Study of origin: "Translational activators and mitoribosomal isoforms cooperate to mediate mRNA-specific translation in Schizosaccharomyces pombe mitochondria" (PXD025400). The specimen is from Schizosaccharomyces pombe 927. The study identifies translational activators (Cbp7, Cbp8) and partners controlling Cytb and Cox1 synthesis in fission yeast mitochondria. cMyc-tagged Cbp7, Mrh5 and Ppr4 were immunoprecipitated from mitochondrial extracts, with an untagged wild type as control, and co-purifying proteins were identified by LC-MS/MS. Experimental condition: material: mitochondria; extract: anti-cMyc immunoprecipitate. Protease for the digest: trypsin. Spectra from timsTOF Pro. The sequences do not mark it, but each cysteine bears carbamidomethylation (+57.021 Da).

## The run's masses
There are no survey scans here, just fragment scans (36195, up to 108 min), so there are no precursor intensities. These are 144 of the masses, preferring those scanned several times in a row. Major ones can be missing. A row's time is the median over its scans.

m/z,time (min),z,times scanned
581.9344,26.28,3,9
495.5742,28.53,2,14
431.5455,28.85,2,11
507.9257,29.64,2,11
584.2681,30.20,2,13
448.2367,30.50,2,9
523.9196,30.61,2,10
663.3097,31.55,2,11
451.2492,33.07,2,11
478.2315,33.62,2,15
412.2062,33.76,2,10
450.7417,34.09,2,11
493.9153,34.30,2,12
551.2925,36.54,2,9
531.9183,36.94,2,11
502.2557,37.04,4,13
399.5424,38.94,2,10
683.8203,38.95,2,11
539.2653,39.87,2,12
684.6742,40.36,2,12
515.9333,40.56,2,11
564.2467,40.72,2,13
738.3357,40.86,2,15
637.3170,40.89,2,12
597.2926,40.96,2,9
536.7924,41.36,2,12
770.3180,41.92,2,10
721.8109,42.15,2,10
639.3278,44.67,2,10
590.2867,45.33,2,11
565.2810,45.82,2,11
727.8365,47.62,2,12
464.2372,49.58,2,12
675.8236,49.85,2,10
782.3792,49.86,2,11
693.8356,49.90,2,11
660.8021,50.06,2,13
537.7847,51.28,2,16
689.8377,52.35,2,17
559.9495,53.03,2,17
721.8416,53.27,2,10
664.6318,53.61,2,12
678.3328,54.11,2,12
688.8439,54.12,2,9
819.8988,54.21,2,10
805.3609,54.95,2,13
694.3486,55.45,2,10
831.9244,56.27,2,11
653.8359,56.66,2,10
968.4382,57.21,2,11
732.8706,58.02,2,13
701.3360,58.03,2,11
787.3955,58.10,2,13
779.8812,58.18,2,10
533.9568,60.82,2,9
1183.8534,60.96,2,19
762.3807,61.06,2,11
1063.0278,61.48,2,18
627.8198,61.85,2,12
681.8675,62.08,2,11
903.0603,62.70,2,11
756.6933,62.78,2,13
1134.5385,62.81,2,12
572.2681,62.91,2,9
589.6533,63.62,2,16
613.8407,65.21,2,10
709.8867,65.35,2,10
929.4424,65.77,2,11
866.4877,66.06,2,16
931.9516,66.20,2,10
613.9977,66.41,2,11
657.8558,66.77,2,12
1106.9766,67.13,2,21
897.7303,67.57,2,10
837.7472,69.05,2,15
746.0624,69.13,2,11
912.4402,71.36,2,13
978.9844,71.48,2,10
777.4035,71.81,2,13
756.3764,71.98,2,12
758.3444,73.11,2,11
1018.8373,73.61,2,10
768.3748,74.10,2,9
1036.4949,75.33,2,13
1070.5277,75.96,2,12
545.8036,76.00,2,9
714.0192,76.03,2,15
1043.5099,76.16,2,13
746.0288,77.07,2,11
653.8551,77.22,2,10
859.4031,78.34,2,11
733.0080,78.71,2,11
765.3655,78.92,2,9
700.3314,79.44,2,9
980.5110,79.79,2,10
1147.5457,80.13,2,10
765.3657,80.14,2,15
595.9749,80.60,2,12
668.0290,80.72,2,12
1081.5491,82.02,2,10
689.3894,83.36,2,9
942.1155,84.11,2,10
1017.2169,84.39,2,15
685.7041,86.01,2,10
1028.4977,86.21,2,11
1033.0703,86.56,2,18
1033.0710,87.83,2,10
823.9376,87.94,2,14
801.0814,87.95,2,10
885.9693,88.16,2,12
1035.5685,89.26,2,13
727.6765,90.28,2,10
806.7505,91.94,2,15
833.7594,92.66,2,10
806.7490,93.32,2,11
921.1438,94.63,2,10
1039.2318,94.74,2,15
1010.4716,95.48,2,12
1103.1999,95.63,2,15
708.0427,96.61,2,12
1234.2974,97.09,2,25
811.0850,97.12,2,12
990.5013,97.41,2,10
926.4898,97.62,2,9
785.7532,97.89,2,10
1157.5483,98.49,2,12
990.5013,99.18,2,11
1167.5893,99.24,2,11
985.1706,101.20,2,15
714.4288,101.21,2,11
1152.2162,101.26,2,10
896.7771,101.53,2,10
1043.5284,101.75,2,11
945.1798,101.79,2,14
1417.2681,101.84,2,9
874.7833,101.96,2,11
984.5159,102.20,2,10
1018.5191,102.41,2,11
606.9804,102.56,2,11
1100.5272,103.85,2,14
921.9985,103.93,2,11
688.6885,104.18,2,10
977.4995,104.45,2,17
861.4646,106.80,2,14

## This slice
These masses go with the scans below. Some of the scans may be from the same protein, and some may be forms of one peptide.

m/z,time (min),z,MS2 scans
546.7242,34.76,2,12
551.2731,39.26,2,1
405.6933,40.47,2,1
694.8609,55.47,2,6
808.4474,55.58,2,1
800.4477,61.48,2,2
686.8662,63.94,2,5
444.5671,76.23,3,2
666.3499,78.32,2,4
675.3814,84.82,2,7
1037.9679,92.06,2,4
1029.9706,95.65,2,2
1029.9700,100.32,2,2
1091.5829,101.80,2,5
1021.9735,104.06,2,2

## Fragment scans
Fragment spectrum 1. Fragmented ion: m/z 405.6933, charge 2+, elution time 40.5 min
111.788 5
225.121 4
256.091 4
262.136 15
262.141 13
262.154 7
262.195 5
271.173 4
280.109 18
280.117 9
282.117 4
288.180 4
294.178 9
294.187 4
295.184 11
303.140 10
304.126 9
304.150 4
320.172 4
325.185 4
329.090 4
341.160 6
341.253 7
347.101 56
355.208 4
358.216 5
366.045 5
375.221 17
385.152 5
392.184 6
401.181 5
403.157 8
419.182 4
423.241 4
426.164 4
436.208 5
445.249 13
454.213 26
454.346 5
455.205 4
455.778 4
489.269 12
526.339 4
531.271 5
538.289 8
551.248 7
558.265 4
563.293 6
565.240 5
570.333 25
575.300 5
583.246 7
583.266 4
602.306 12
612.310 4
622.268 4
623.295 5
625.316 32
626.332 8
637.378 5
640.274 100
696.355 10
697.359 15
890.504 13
Matched peaks: [(294.178, "y2 +FK"), (454.213, "y3 +C"), (583.246, "y4 +E"), (640.274, "y5 +G"), (565.240, "y4-H2O"), (622.268, "y5-H2O"), (329.090, "internal GEC-H2O"), (347.101, "internal GEC")]
Putative peptide: GIGECFK (0.99)
From: ADP,ATP carrier protein (anc1, Q09188)

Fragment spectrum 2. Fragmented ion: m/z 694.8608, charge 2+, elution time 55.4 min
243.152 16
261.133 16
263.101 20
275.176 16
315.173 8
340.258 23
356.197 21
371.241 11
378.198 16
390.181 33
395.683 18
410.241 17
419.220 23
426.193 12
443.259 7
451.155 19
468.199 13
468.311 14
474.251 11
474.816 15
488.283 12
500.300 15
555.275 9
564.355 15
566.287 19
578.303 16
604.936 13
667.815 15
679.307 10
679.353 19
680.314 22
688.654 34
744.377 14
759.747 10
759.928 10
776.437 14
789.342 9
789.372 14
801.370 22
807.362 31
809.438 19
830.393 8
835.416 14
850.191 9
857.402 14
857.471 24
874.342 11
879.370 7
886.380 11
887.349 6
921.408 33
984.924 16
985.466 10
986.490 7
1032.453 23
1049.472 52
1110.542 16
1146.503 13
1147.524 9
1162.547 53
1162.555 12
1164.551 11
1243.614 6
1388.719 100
Matched peaks: [(679.307, "y5"), (807.362, "y6 +Q"), (921.408, "y7 +N"), (1049.472, "y8 +Q"), (1162.555, "y9 +I"), (340.258, "b3 +LLI"), (468.311, "b4 +Q"), (371.241, "y3-CH4SO"), (789.342, "y6-H2O"), (985.466, "y8-CH4SO"), (1032.453, "y8-NH3"), (564.355, "b5-H2O"), (1388.719, "prec")]
Putative peptide: LLIQNQDEM[Oxidation]IR (0.99)
From: ADP,ATP carrier protein (anc1, Q09188)

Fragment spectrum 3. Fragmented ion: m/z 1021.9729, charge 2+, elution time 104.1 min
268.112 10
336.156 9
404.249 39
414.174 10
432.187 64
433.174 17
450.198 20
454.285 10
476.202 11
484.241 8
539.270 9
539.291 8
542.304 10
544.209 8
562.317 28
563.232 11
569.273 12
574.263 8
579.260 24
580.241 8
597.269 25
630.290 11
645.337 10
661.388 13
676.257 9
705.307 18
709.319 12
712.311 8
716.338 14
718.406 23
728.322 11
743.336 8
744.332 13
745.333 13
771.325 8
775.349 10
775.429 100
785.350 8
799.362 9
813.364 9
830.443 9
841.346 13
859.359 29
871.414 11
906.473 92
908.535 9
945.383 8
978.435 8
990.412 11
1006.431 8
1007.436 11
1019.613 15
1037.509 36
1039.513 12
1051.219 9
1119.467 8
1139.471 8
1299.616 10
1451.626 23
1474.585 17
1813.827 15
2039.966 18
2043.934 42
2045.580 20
Matched peaks: [(404.249, "y4"), (562.317, "y6 +SA"), (661.388, "y7 +V"), (718.406, "y8 +G"), (775.429, "y9 +G"), (906.473, "y10 +M"), (1037.509, "y11 +M"), (1299.616, "y13 +DF"), (450.198, "b4"), (597.269, "b5 +F"), (744.332, "b6 +F"), (859.359, "b7 +D"), (1006.431, "b8 +F"), (432.187, "b4-H2O"), (433.174, "b4-NH3"), (579.260, "b5-H2O"), (580.241, "b5-NH3"), (841.346, "b7-H2O"), (1119.467, "b9-H2O"), (569.273, "a5"), (716.338, "a6"), (978.435, "a8"), (336.156, "internal STF")]
Putative peptide: NSTFFFDFMMGGVSAAVSK (0.99)
From: ADP,ATP carrier protein (anc1, Q09188)

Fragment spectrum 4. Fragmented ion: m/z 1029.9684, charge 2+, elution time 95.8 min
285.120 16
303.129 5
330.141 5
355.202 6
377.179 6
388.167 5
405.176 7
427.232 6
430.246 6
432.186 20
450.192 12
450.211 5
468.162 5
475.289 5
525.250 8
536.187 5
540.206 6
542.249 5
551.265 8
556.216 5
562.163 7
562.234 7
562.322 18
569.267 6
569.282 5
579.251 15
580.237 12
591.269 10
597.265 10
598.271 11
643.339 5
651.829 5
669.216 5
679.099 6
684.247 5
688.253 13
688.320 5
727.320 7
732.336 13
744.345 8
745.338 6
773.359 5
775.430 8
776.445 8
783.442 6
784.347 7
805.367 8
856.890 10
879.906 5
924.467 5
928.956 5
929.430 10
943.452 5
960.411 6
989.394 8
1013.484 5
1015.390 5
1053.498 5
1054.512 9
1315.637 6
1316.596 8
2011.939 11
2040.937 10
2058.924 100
Relative to scan 3, the neutral mass is about 15.99 Da heavier. Shared peaks include scan 3's b4, b5, b6, y6 and y9. Moved by the same mass: scan 3's y11 to 1053.498.
Matched peaks: [(475.289, "y5"), (562.322, "y6 +S"), (775.430, "y9 +GGV"), (1053.498, "y11 +MM[Oxidation]"), (805.367, "y15^2+"), (929.430, "y17^2+ +TF"), (303.129, "b3 +NST"), (450.192, "b4 +F"), (597.265, "b5 +F"), (744.345, "b6 +F"), (285.120, "b3-H2O"), (432.186, "b4-H2O"), (579.251, "b5-H2O"), (580.237, "b5-NH3"), (727.320, "b6-NH3"), (989.394, "b8-NH3"), (569.267, "a5"), (2058.924, "prec")]
Putative peptide: NSTFFFDFMM[Oxidation]GGVSAAVSK (0.55); alternatively NSTFFFDFM[Oxidation]MGGVSAAVSK (0.40)
From: ADP,ATP carrier protein (anc1, Q09188)

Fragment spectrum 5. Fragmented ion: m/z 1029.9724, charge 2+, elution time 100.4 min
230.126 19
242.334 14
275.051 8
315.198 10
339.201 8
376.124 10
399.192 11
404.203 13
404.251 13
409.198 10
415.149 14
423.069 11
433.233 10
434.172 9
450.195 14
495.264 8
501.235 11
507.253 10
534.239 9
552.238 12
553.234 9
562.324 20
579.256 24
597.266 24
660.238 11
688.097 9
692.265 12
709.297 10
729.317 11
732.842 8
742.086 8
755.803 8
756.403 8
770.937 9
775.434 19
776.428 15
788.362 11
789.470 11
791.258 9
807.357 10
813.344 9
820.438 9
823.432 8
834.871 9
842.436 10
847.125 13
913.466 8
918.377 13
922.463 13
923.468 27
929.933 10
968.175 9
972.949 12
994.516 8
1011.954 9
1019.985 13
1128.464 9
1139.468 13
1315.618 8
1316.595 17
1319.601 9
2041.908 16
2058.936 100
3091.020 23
Relative to scan 3, this peptide measures about 16.00 Da heavier. Recurring here: scan 3's b4, b5, y4, y6 and y9. Shifted by that mass: scan 3's y10 to 922.463, y13 to 1315.618.
Matched peaks: [(404.251, "y4"), (562.324, "y6 +SA"), (775.434, "y9 +GGV"), (922.463, "y10 +M[Oxidation]"), (1315.618, "y13 +DFM"), (972.949, "y18^2+"), (450.195, "b4"), (597.266, "b5 +F"), (315.198, "y3-H2O"), (579.256, "b5-H2O"), (2058.936, "prec")]
Putative peptide: NSTFFFDFMM[Oxidation]GGVSAAVSK (0.85)
From: ADP,ATP carrier protein (anc1, Q09188)

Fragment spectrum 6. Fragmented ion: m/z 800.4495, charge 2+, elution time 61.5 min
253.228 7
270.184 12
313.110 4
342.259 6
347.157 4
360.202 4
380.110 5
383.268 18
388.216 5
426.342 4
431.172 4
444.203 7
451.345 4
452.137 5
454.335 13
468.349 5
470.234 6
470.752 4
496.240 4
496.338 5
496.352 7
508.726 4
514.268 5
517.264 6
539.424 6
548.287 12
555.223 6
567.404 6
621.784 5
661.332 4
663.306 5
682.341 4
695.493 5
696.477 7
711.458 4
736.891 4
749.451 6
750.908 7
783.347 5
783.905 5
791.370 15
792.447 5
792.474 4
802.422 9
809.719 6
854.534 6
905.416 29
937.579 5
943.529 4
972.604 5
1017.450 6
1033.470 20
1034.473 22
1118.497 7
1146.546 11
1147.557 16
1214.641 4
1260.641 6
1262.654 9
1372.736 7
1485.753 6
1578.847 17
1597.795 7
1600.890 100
Matched peaks: [(548.287, "y4"), (663.306, "y5 +D"), (791.370, "y6 +Q"), (905.416, "y7 +N"), (1033.470, "y8 +Q"), (1146.546, "y9 +I"), (1372.736, "y11 +LL"), (750.908, "y12^2+ +K"), (454.335, "b4"), (695.493, "b6 +IQ"), (937.579, "b8 +NQ"), (444.203, "y7-H2O^2+"), (508.726, "y8-NH3^2+"), (426.342, "a4"), (468.349, "internal KLLI"), (1034.473, "y8 M+1")]
Putative peptide: VKLLIQNQDEMIR (0.99)
From: ADP,ATP carrier protein (anc1, Q09188)

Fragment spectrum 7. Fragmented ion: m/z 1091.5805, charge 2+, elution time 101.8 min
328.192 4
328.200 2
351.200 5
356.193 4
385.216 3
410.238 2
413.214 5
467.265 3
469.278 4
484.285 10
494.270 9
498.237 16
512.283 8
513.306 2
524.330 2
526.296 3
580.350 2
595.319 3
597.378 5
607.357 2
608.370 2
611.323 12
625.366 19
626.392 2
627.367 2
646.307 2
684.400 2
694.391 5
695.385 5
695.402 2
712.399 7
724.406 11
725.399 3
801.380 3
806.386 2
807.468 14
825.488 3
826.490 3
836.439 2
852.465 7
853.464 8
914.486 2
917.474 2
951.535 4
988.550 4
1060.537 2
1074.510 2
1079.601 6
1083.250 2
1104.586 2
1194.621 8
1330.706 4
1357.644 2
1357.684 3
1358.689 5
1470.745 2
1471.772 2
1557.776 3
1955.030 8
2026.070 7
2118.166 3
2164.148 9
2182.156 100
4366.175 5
Matched peaks: [(351.200, "y3 +FGK"), (498.237, "y4 +M[Oxidation]"), (611.323, "y5 +L"), (724.406, "y6 +L"), (852.465, "y7 +Q"), (951.535, "y8 +V"), (1079.601, "y9 +Q"), (1194.621, "y10 +D"), (1357.684, "y11 +Y"), (1955.030, "y18"), (2026.070, "y19 +A"), (356.193, "b5"), (413.214, "b6 +G"), (512.283, "b7 +V"), (625.366, "b8 +L"), (712.399, "b9 +S"), (825.488, "b10 +I"), (988.550, "b11 +Y"), (1330.706, "b14 +DQV"), (494.270, "b7-H2O"), (607.357, "b8-H2O"), (694.391, "b9-H2O"), (807.468, "b10-H2O"), (328.200, "a5"), (484.285, "a7"), (684.400, "a9"), (2182.156, "prec"), (469.278, "internal QVQL"), (1358.689, "y11 M+1")]
Putative peptide: GVAGAGVLSIYDQVQLLM[Oxidation]FGK (0.99)
From: ADP,ATP carrier protein (anc1, Q09188)

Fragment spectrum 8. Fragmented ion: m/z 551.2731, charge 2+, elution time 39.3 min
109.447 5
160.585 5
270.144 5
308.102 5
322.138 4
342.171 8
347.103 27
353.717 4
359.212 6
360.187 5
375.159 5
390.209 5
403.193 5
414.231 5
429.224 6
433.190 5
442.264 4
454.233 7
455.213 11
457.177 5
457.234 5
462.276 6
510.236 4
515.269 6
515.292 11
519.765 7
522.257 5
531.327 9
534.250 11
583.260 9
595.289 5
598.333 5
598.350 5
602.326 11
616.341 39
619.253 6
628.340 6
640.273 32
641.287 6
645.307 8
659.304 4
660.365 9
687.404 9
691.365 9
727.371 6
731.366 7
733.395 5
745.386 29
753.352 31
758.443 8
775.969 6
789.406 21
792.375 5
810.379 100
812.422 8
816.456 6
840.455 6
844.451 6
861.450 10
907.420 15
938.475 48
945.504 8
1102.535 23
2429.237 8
Matched peaks: [(583.260, "y4"), (640.273, "y5 +G"), (753.352, "y6 +I"), (810.379, "y7 +G"), (938.475, "y8 +K"), (462.276, "b4"), (792.375, "y7-H2O"), (347.103, "internal GEC")]
Putative peptide: YKGIGECFK (0.99)
From: ADP,ATP carrier protein (anc1, Q09188)

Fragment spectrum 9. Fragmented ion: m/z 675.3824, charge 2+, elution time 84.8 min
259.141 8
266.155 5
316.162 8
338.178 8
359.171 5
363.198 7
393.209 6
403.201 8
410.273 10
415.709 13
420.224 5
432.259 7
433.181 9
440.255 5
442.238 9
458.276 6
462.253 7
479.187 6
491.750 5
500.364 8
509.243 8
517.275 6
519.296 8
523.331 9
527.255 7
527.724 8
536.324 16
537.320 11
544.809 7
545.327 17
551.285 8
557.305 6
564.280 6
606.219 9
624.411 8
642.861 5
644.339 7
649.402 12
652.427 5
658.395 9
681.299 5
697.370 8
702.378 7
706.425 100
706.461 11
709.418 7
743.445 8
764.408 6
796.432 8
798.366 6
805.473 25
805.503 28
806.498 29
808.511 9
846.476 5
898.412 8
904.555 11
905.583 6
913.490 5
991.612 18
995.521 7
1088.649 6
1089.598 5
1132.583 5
Matched peaks: [(338.178, "y2 +YR"), (536.324, "y4 +VV"), (649.402, "y5 +I"), (706.425, "y6 +G"), (805.503, "y7 +V"), (904.555, "y8 +V"), (991.612, "y9 +S"), (1088.649, "y10 +P"), (359.171, "b4"), (644.339, "b7 +SVV"), (420.224, "y3-NH3"), (519.296, "y4-NH3"), (527.255, "b6-H2O"), (796.432, "b9-H2O")]
Putative peptide: GFGPSVVGIVVYR (0.99)
From: ADP,ATP carrier protein (anc1, Q09188)

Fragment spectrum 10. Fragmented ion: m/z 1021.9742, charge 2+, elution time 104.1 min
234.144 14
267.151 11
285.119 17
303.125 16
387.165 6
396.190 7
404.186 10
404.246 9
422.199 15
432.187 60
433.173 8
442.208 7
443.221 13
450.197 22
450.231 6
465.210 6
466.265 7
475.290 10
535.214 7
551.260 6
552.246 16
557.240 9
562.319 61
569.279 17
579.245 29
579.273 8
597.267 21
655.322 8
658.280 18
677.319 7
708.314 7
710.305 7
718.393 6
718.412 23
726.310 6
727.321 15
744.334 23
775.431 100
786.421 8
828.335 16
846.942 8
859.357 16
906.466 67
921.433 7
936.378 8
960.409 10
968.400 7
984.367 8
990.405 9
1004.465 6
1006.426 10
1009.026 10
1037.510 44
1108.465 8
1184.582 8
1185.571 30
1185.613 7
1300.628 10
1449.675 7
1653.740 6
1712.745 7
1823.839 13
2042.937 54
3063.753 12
The same precursor as scan 3 and at about the same time. Shared peaks include scan 3's b7, b8, y4, y6, y8, y9, y10 and y11.
Matched peaks: [(234.144, "y2 +SK"), (404.246, "y4 +AV"), (475.290, "y5 +A"), (562.319, "y6 +S"), (718.412, "y8 +GV"), (775.431, "y9 +G"), (906.466, "y10 +M"), (1037.510, "y11 +M"), (1184.582, "y12 +F"), (921.433, "y17^2+"), (303.125, "b3 +NST"), (450.197, "b4 +F"), (597.267, "b5 +F"), (744.334, "b6 +F"), (859.357, "b7 +D"), (1006.426, "b8 +F"), (1823.839, "y17-H2O"), (285.119, "b3-H2O"), (432.187, "b4-H2O"), (433.173, "b4-NH3"), (2042.937, "prec"), (396.190, "internal TFF"), (557.240, "internal FFFD")]
Putative peptide: NSTFFFDFMMGGVSAAVSK (0.99)
From: ADP,ATP carrier protein (anc1, Q09188)

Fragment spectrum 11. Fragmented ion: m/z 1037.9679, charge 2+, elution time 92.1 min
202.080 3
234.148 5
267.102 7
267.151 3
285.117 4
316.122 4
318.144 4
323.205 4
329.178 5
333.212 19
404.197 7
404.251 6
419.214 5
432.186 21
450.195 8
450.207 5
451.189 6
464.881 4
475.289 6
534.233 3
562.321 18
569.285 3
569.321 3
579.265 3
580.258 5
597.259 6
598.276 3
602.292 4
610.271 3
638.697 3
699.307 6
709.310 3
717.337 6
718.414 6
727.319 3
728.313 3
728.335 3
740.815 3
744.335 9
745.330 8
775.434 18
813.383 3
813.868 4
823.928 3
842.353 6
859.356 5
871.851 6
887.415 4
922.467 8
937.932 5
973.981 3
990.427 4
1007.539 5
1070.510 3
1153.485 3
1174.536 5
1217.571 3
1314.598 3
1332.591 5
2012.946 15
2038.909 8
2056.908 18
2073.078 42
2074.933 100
Relative to scan 5, the neutral mass is about 15.99 Da heavier. Recurring here: scan 5's b4, b5, y4, y6, y9 and y10.
Matched peaks: [(234.148, "y2 +SK"), (333.212, "y3 +V"), (404.251, "y4 +A"), (475.289, "y5 +A"), (562.321, "y6 +S"), (718.414, "y8 +GV"), (775.434, "y9 +G"), (922.467, "y10 +M[Oxidation]"), (813.383, "y15^2+"), (202.080, "b2 +NS"), (450.195, "b4 +TF"), (597.259, "b5 +F"), (744.335, "b6 +F"), (859.356, "b7 +D"), (1153.485, "b9 +FM[Oxidation]"), (285.117, "b3-H2O"), (432.186, "b4-H2O"), (579.265, "b5-H2O"), (727.319, "b6-NH3"), (2074.933, "prec")]
Putative peptide: NSTFFFDFM[Oxidation]M[Oxidation]GGVSAAVSK (0.99)
From: ADP,ATP carrier protein (anc1, Q09188)

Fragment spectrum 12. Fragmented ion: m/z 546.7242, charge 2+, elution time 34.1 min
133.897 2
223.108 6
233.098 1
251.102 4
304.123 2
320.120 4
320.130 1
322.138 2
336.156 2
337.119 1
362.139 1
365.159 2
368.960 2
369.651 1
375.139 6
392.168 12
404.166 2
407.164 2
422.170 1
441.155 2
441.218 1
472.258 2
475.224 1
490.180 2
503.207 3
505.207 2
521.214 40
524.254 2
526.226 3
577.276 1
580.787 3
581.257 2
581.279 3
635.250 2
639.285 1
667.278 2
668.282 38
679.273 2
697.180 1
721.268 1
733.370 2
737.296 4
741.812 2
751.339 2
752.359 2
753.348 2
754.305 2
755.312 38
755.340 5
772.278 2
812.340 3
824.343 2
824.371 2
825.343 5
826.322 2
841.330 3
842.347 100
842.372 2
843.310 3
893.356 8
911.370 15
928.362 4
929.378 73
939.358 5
Matched peaks: [(392.168, "y3 +CGR"), (521.214, "y4 +E"), (668.282, "y5 +F"), (755.312, "y6 +S"), (842.347, "y7 +S"), (929.378, "y8 +S"), (251.102, "b2 +YS"), (503.207, "y4-H2O"), (737.296, "y6-H2O"), (369.651, "y6-NH3^2+"), (824.343, "y7-H2O"), (911.370, "y8-H2O"), (223.108, "a2"), (322.138, "internal SSF")]
Putative peptide: YSSSFECGR (0.99)
From: ADP,ATP carrier protein (anc1, Q09188)

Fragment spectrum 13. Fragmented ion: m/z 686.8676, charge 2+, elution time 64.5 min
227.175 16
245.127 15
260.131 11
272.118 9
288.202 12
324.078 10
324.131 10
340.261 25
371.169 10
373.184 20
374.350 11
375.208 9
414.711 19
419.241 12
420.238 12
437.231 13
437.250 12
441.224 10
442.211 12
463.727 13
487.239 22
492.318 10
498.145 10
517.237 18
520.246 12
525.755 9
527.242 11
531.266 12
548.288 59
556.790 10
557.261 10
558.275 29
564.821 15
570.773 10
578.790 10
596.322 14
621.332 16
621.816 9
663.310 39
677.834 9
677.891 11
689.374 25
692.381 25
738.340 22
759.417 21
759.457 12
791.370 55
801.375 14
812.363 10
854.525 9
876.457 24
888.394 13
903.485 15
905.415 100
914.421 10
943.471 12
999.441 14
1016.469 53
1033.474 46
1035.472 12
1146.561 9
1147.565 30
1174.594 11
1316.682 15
Against scan 2, this peptide measures about 15.99 Da lighter. Shared peaks include that scan's b3. Shifted by that mass: scan 2's y5 to 663.310, y6 to 791.370, y7 to 905.415, y8 to 1033.474, y9 to 1146.561.
Matched peaks: [(288.202, "y2 +IR"), (419.241, "y3 +M"), (548.288, "y4 +E"), (663.310, "y5 +D"), (791.370, "y6 +Q"), (905.415, "y7 +N"), (1033.474, "y8 +Q"), (517.237, "y8^2+"), (1146.561, "y9 +I"), (227.175, "b2 +LL"), (340.261, "b3 +I"), (531.266, "y4-NH3"), (888.394, "y7-NH3"), (621.816, "y10-NH3^2+"), (371.169, "internal QNQ")]
Putative peptide: LLIQNQDEMIR (0.99)
From: ADP,ATP carrier protein (anc1, Q09188)

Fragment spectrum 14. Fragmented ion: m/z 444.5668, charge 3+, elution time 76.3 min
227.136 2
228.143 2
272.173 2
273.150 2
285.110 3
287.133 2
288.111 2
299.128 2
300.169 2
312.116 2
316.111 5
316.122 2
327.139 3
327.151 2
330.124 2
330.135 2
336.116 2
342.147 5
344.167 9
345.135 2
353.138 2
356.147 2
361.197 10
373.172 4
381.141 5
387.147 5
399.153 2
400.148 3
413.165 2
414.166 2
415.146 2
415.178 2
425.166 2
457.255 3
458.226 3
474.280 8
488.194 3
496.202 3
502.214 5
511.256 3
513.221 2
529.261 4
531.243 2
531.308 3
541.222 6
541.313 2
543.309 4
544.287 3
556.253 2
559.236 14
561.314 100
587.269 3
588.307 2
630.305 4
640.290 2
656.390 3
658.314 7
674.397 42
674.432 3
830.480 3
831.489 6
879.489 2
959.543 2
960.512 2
Matched peaks: [(361.197, "y2 +WR"), (474.280, "y3 +L"), (561.314, "y4 +S"), (674.397, "y5 +I"), (830.480, "y7 +GV"), (373.172, "b4"), (502.214, "b5 +E"), (559.236, "b6 +G"), (344.167, "y2-NH3"), (457.255, "y3-NH3"), (544.287, "y4-NH3"), (656.390, "y5-H2O"), (541.222, "b6-H2O"), (640.290, "b7-H2O"), (531.243, "a6"), (300.169, "internal LW"), (316.111, "internal EEG")]
Putative peptide: TAAEEGVISLWR (0.99)
From: ADP,ATP carrier protein (anc1, Q09188)

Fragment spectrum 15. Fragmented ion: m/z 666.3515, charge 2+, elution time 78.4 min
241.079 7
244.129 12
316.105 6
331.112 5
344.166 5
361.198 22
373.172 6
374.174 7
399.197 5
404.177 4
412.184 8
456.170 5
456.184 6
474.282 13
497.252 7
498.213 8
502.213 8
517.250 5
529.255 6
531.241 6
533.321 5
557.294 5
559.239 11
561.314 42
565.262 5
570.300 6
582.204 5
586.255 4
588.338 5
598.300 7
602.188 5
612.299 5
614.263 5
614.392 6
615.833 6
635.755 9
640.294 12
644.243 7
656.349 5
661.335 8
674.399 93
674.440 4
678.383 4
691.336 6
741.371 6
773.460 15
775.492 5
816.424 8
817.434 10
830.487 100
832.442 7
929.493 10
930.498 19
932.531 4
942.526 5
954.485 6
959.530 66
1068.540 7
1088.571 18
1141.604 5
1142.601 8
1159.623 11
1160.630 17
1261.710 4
The same neutral mass as scan 14, at another charge, but 2 min later. Recurring here: that scan's b4, b5, b6, y2, y3, y4, y5 and y7.
Matched peaks: [(361.198, "y2 +WR"), (474.282, "y3 +L"), (561.314, "y4 +S"), (674.399, "y5 +I"), (773.460, "y6 +V"), (830.487, "y7 +G"), (959.530, "y8 +E"), (1088.571, "y9 +E"), (615.833, "y11^2+ +AA"), (244.129, "b3 +TAA"), (373.172, "b4 +E"), (502.213, "b5 +E"), (559.239, "b6 +G"), (1141.604, "y10-H2O"), (640.294, "b7-H2O"), (531.241, "a6")]
Putative peptide: TAAEEGVISLWR (0.99)
From: ADP,ATP carrier protein (anc1, Q09188)

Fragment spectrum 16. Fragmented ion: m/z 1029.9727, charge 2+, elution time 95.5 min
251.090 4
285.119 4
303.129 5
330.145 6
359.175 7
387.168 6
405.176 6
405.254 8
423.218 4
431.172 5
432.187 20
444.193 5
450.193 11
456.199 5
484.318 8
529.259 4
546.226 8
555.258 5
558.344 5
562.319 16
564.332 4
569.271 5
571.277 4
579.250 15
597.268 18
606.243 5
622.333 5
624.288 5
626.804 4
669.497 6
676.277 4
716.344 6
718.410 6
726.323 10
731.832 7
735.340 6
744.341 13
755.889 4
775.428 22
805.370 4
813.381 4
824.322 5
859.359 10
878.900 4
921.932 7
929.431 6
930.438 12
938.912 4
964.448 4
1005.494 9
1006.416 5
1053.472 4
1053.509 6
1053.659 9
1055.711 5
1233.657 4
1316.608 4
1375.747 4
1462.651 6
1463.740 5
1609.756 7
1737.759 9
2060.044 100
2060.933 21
Same precursor as scan 5, but 5 min earlier. A modification may sit on another residue here, which would move the fragments between the two sites. Recurring here: that scan's b4, b5, y6 and y9.
Matched peaks: [(562.319, "y6"), (718.410, "y8 +GV"), (775.428, "y9 +G"), (1053.509, "y11 +M[Oxidation]M"), (1462.651, "y14 +FDF"), (731.832, "y14^2+"), (1609.756, "y15 +F"), (805.370, "y15^2+"), (878.900, "y16^2+ +F"), (929.431, "y17^2+ +T"), (303.129, "b3 +NST"), (450.193, "b4 +F"), (597.268, "b5 +F"), (744.341, "b6 +F"), (859.359, "b7 +D"), (1006.416, "b8 +F"), (964.448, "y18-NH3^2+"), (285.119, "b3-H2O"), (432.187, "b4-H2O"), (579.250, "b5-H2O"), (726.323, "b6-H2O"), (569.271, "a5")]
Putative peptide: NSTFFFDFM[Oxidation]MGGVSAAVSK (0.50); alternatively NSTFFFDFMM[Oxidation]GGVSAAVSK (0.50)
From: ADP,ATP carrier protein (anc1, Q09188)

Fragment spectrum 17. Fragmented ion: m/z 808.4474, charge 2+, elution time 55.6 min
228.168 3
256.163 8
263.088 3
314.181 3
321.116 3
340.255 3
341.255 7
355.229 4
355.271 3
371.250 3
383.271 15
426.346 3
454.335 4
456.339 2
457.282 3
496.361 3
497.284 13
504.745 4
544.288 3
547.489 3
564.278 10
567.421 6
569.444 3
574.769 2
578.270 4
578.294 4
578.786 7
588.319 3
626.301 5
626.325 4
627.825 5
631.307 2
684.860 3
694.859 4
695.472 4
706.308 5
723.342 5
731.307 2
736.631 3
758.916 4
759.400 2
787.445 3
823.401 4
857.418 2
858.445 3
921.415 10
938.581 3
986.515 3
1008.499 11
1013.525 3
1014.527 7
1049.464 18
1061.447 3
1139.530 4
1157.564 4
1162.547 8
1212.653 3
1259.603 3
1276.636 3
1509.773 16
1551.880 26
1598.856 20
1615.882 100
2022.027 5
Relative to scan 6, the neutral mass is about 16.00 Da heavier. Recurring here: scan 6's b4. Shifted by that mass, divided by the ion's charge: scan 6's y4 to 564.278, y7 to 921.415, y8 to 1049.464, y9 to 1162.547, y12^2+ to 758.916.
Matched peaks: [(564.278, "y4"), (921.415, "y7 +NQD"), (1049.464, "y8 +Q"), (1162.547, "y9 +I"), (694.859, "y11^2+ +LL"), (758.916, "y12^2+ +K"), (228.168, "b2 +VK"), (341.255, "b3 +L"), (454.335, "b4 +L"), (567.421, "b5 +I"), (695.472, "b6 +Q"), (1615.882, "prec")]
Putative peptide: VKLLIQNQDEM[Oxidation]IR (0.99)
From: ADP,ATP carrier protein (anc1, Q09188)

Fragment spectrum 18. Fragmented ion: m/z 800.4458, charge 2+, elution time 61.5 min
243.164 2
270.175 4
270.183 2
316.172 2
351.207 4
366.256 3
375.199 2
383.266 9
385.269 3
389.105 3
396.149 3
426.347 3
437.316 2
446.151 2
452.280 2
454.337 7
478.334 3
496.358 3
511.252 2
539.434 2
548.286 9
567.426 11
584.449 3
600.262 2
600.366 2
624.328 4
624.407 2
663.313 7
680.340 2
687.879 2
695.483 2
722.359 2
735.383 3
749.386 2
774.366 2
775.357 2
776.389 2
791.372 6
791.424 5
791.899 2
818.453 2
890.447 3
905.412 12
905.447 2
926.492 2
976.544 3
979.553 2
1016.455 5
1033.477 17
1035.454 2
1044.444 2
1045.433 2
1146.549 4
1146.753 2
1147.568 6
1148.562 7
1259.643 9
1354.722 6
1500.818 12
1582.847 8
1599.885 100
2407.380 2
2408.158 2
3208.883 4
The same precursor as scan 6 and at about the same time. Shared peaks include scan 6's b4, b6, y4, y5, y6, y7, y8 and y9.
Matched peaks: [(548.286, "y4"), (663.313, "y5 +D"), (791.372, "y6 +Q"), (905.412, "y7 +N"), (1033.477, "y8 +Q"), (1146.549, "y9 +I"), (1259.643, "y10 +L"), (1500.818, "y12 +KL"), (454.337, "b4"), (567.426, "b5 +I"), (695.483, "b6 +Q"), (1016.455, "y8-NH3"), (1354.722, "y11-H2O"), (437.316, "b4-NH3"), (426.347, "a4"), (1599.885, "prec")]
Putative peptide: VKLLIQNQDEMIR (0.99)
From: ADP,ATP carrier protein (anc1, Q09188)

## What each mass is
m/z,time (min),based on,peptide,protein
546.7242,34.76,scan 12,YSSSFECGR,anc1
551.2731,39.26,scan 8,YKGIGECFK,anc1
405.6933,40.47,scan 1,GIGECFK,anc1
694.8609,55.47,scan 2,LLIQNQDEM[Oxidation]IR,anc1
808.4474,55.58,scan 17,VKLLIQNQDEM[Oxidation]IR,anc1
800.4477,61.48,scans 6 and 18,VKLLIQNQDEMIR,anc1
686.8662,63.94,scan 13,LLIQNQDEMIR,anc1
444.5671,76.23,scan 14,TAAEEGVISLWR,anc1
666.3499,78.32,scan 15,TAAEEGVISLWR,anc1
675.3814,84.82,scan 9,GFGPSVVGIVVYR,anc1
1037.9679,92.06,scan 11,NSTFFFDFM[Oxidation]M[Oxidation]GGVSAAVSK,anc1
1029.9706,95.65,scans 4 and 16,NSTFFFDFMM[Oxidation]GGVSAAVSK (site uncertain),anc1
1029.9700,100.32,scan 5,NSTFFFDFMM[Oxidation]GGVSAAVSK,anc1
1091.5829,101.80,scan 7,GVAGAGVLSIYDQVQLLM[Oxidation]FGK,anc1
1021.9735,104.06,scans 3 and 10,NSTFFFDFMMGGVSAAVSK,anc1

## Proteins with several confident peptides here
- Scans 1, 2, 3, 4, 5, 6, 7, 8, 9, 10, 11, 12, 13, 14, 15, 16, 17 and 18: 9 peptides of ADP,ATP carrier protein (anc1, Q09188). These scans cover residues 24-42, 51-63, 71-79, 81-92, 197-209, 270-278 and 300-320 of its 322 residues.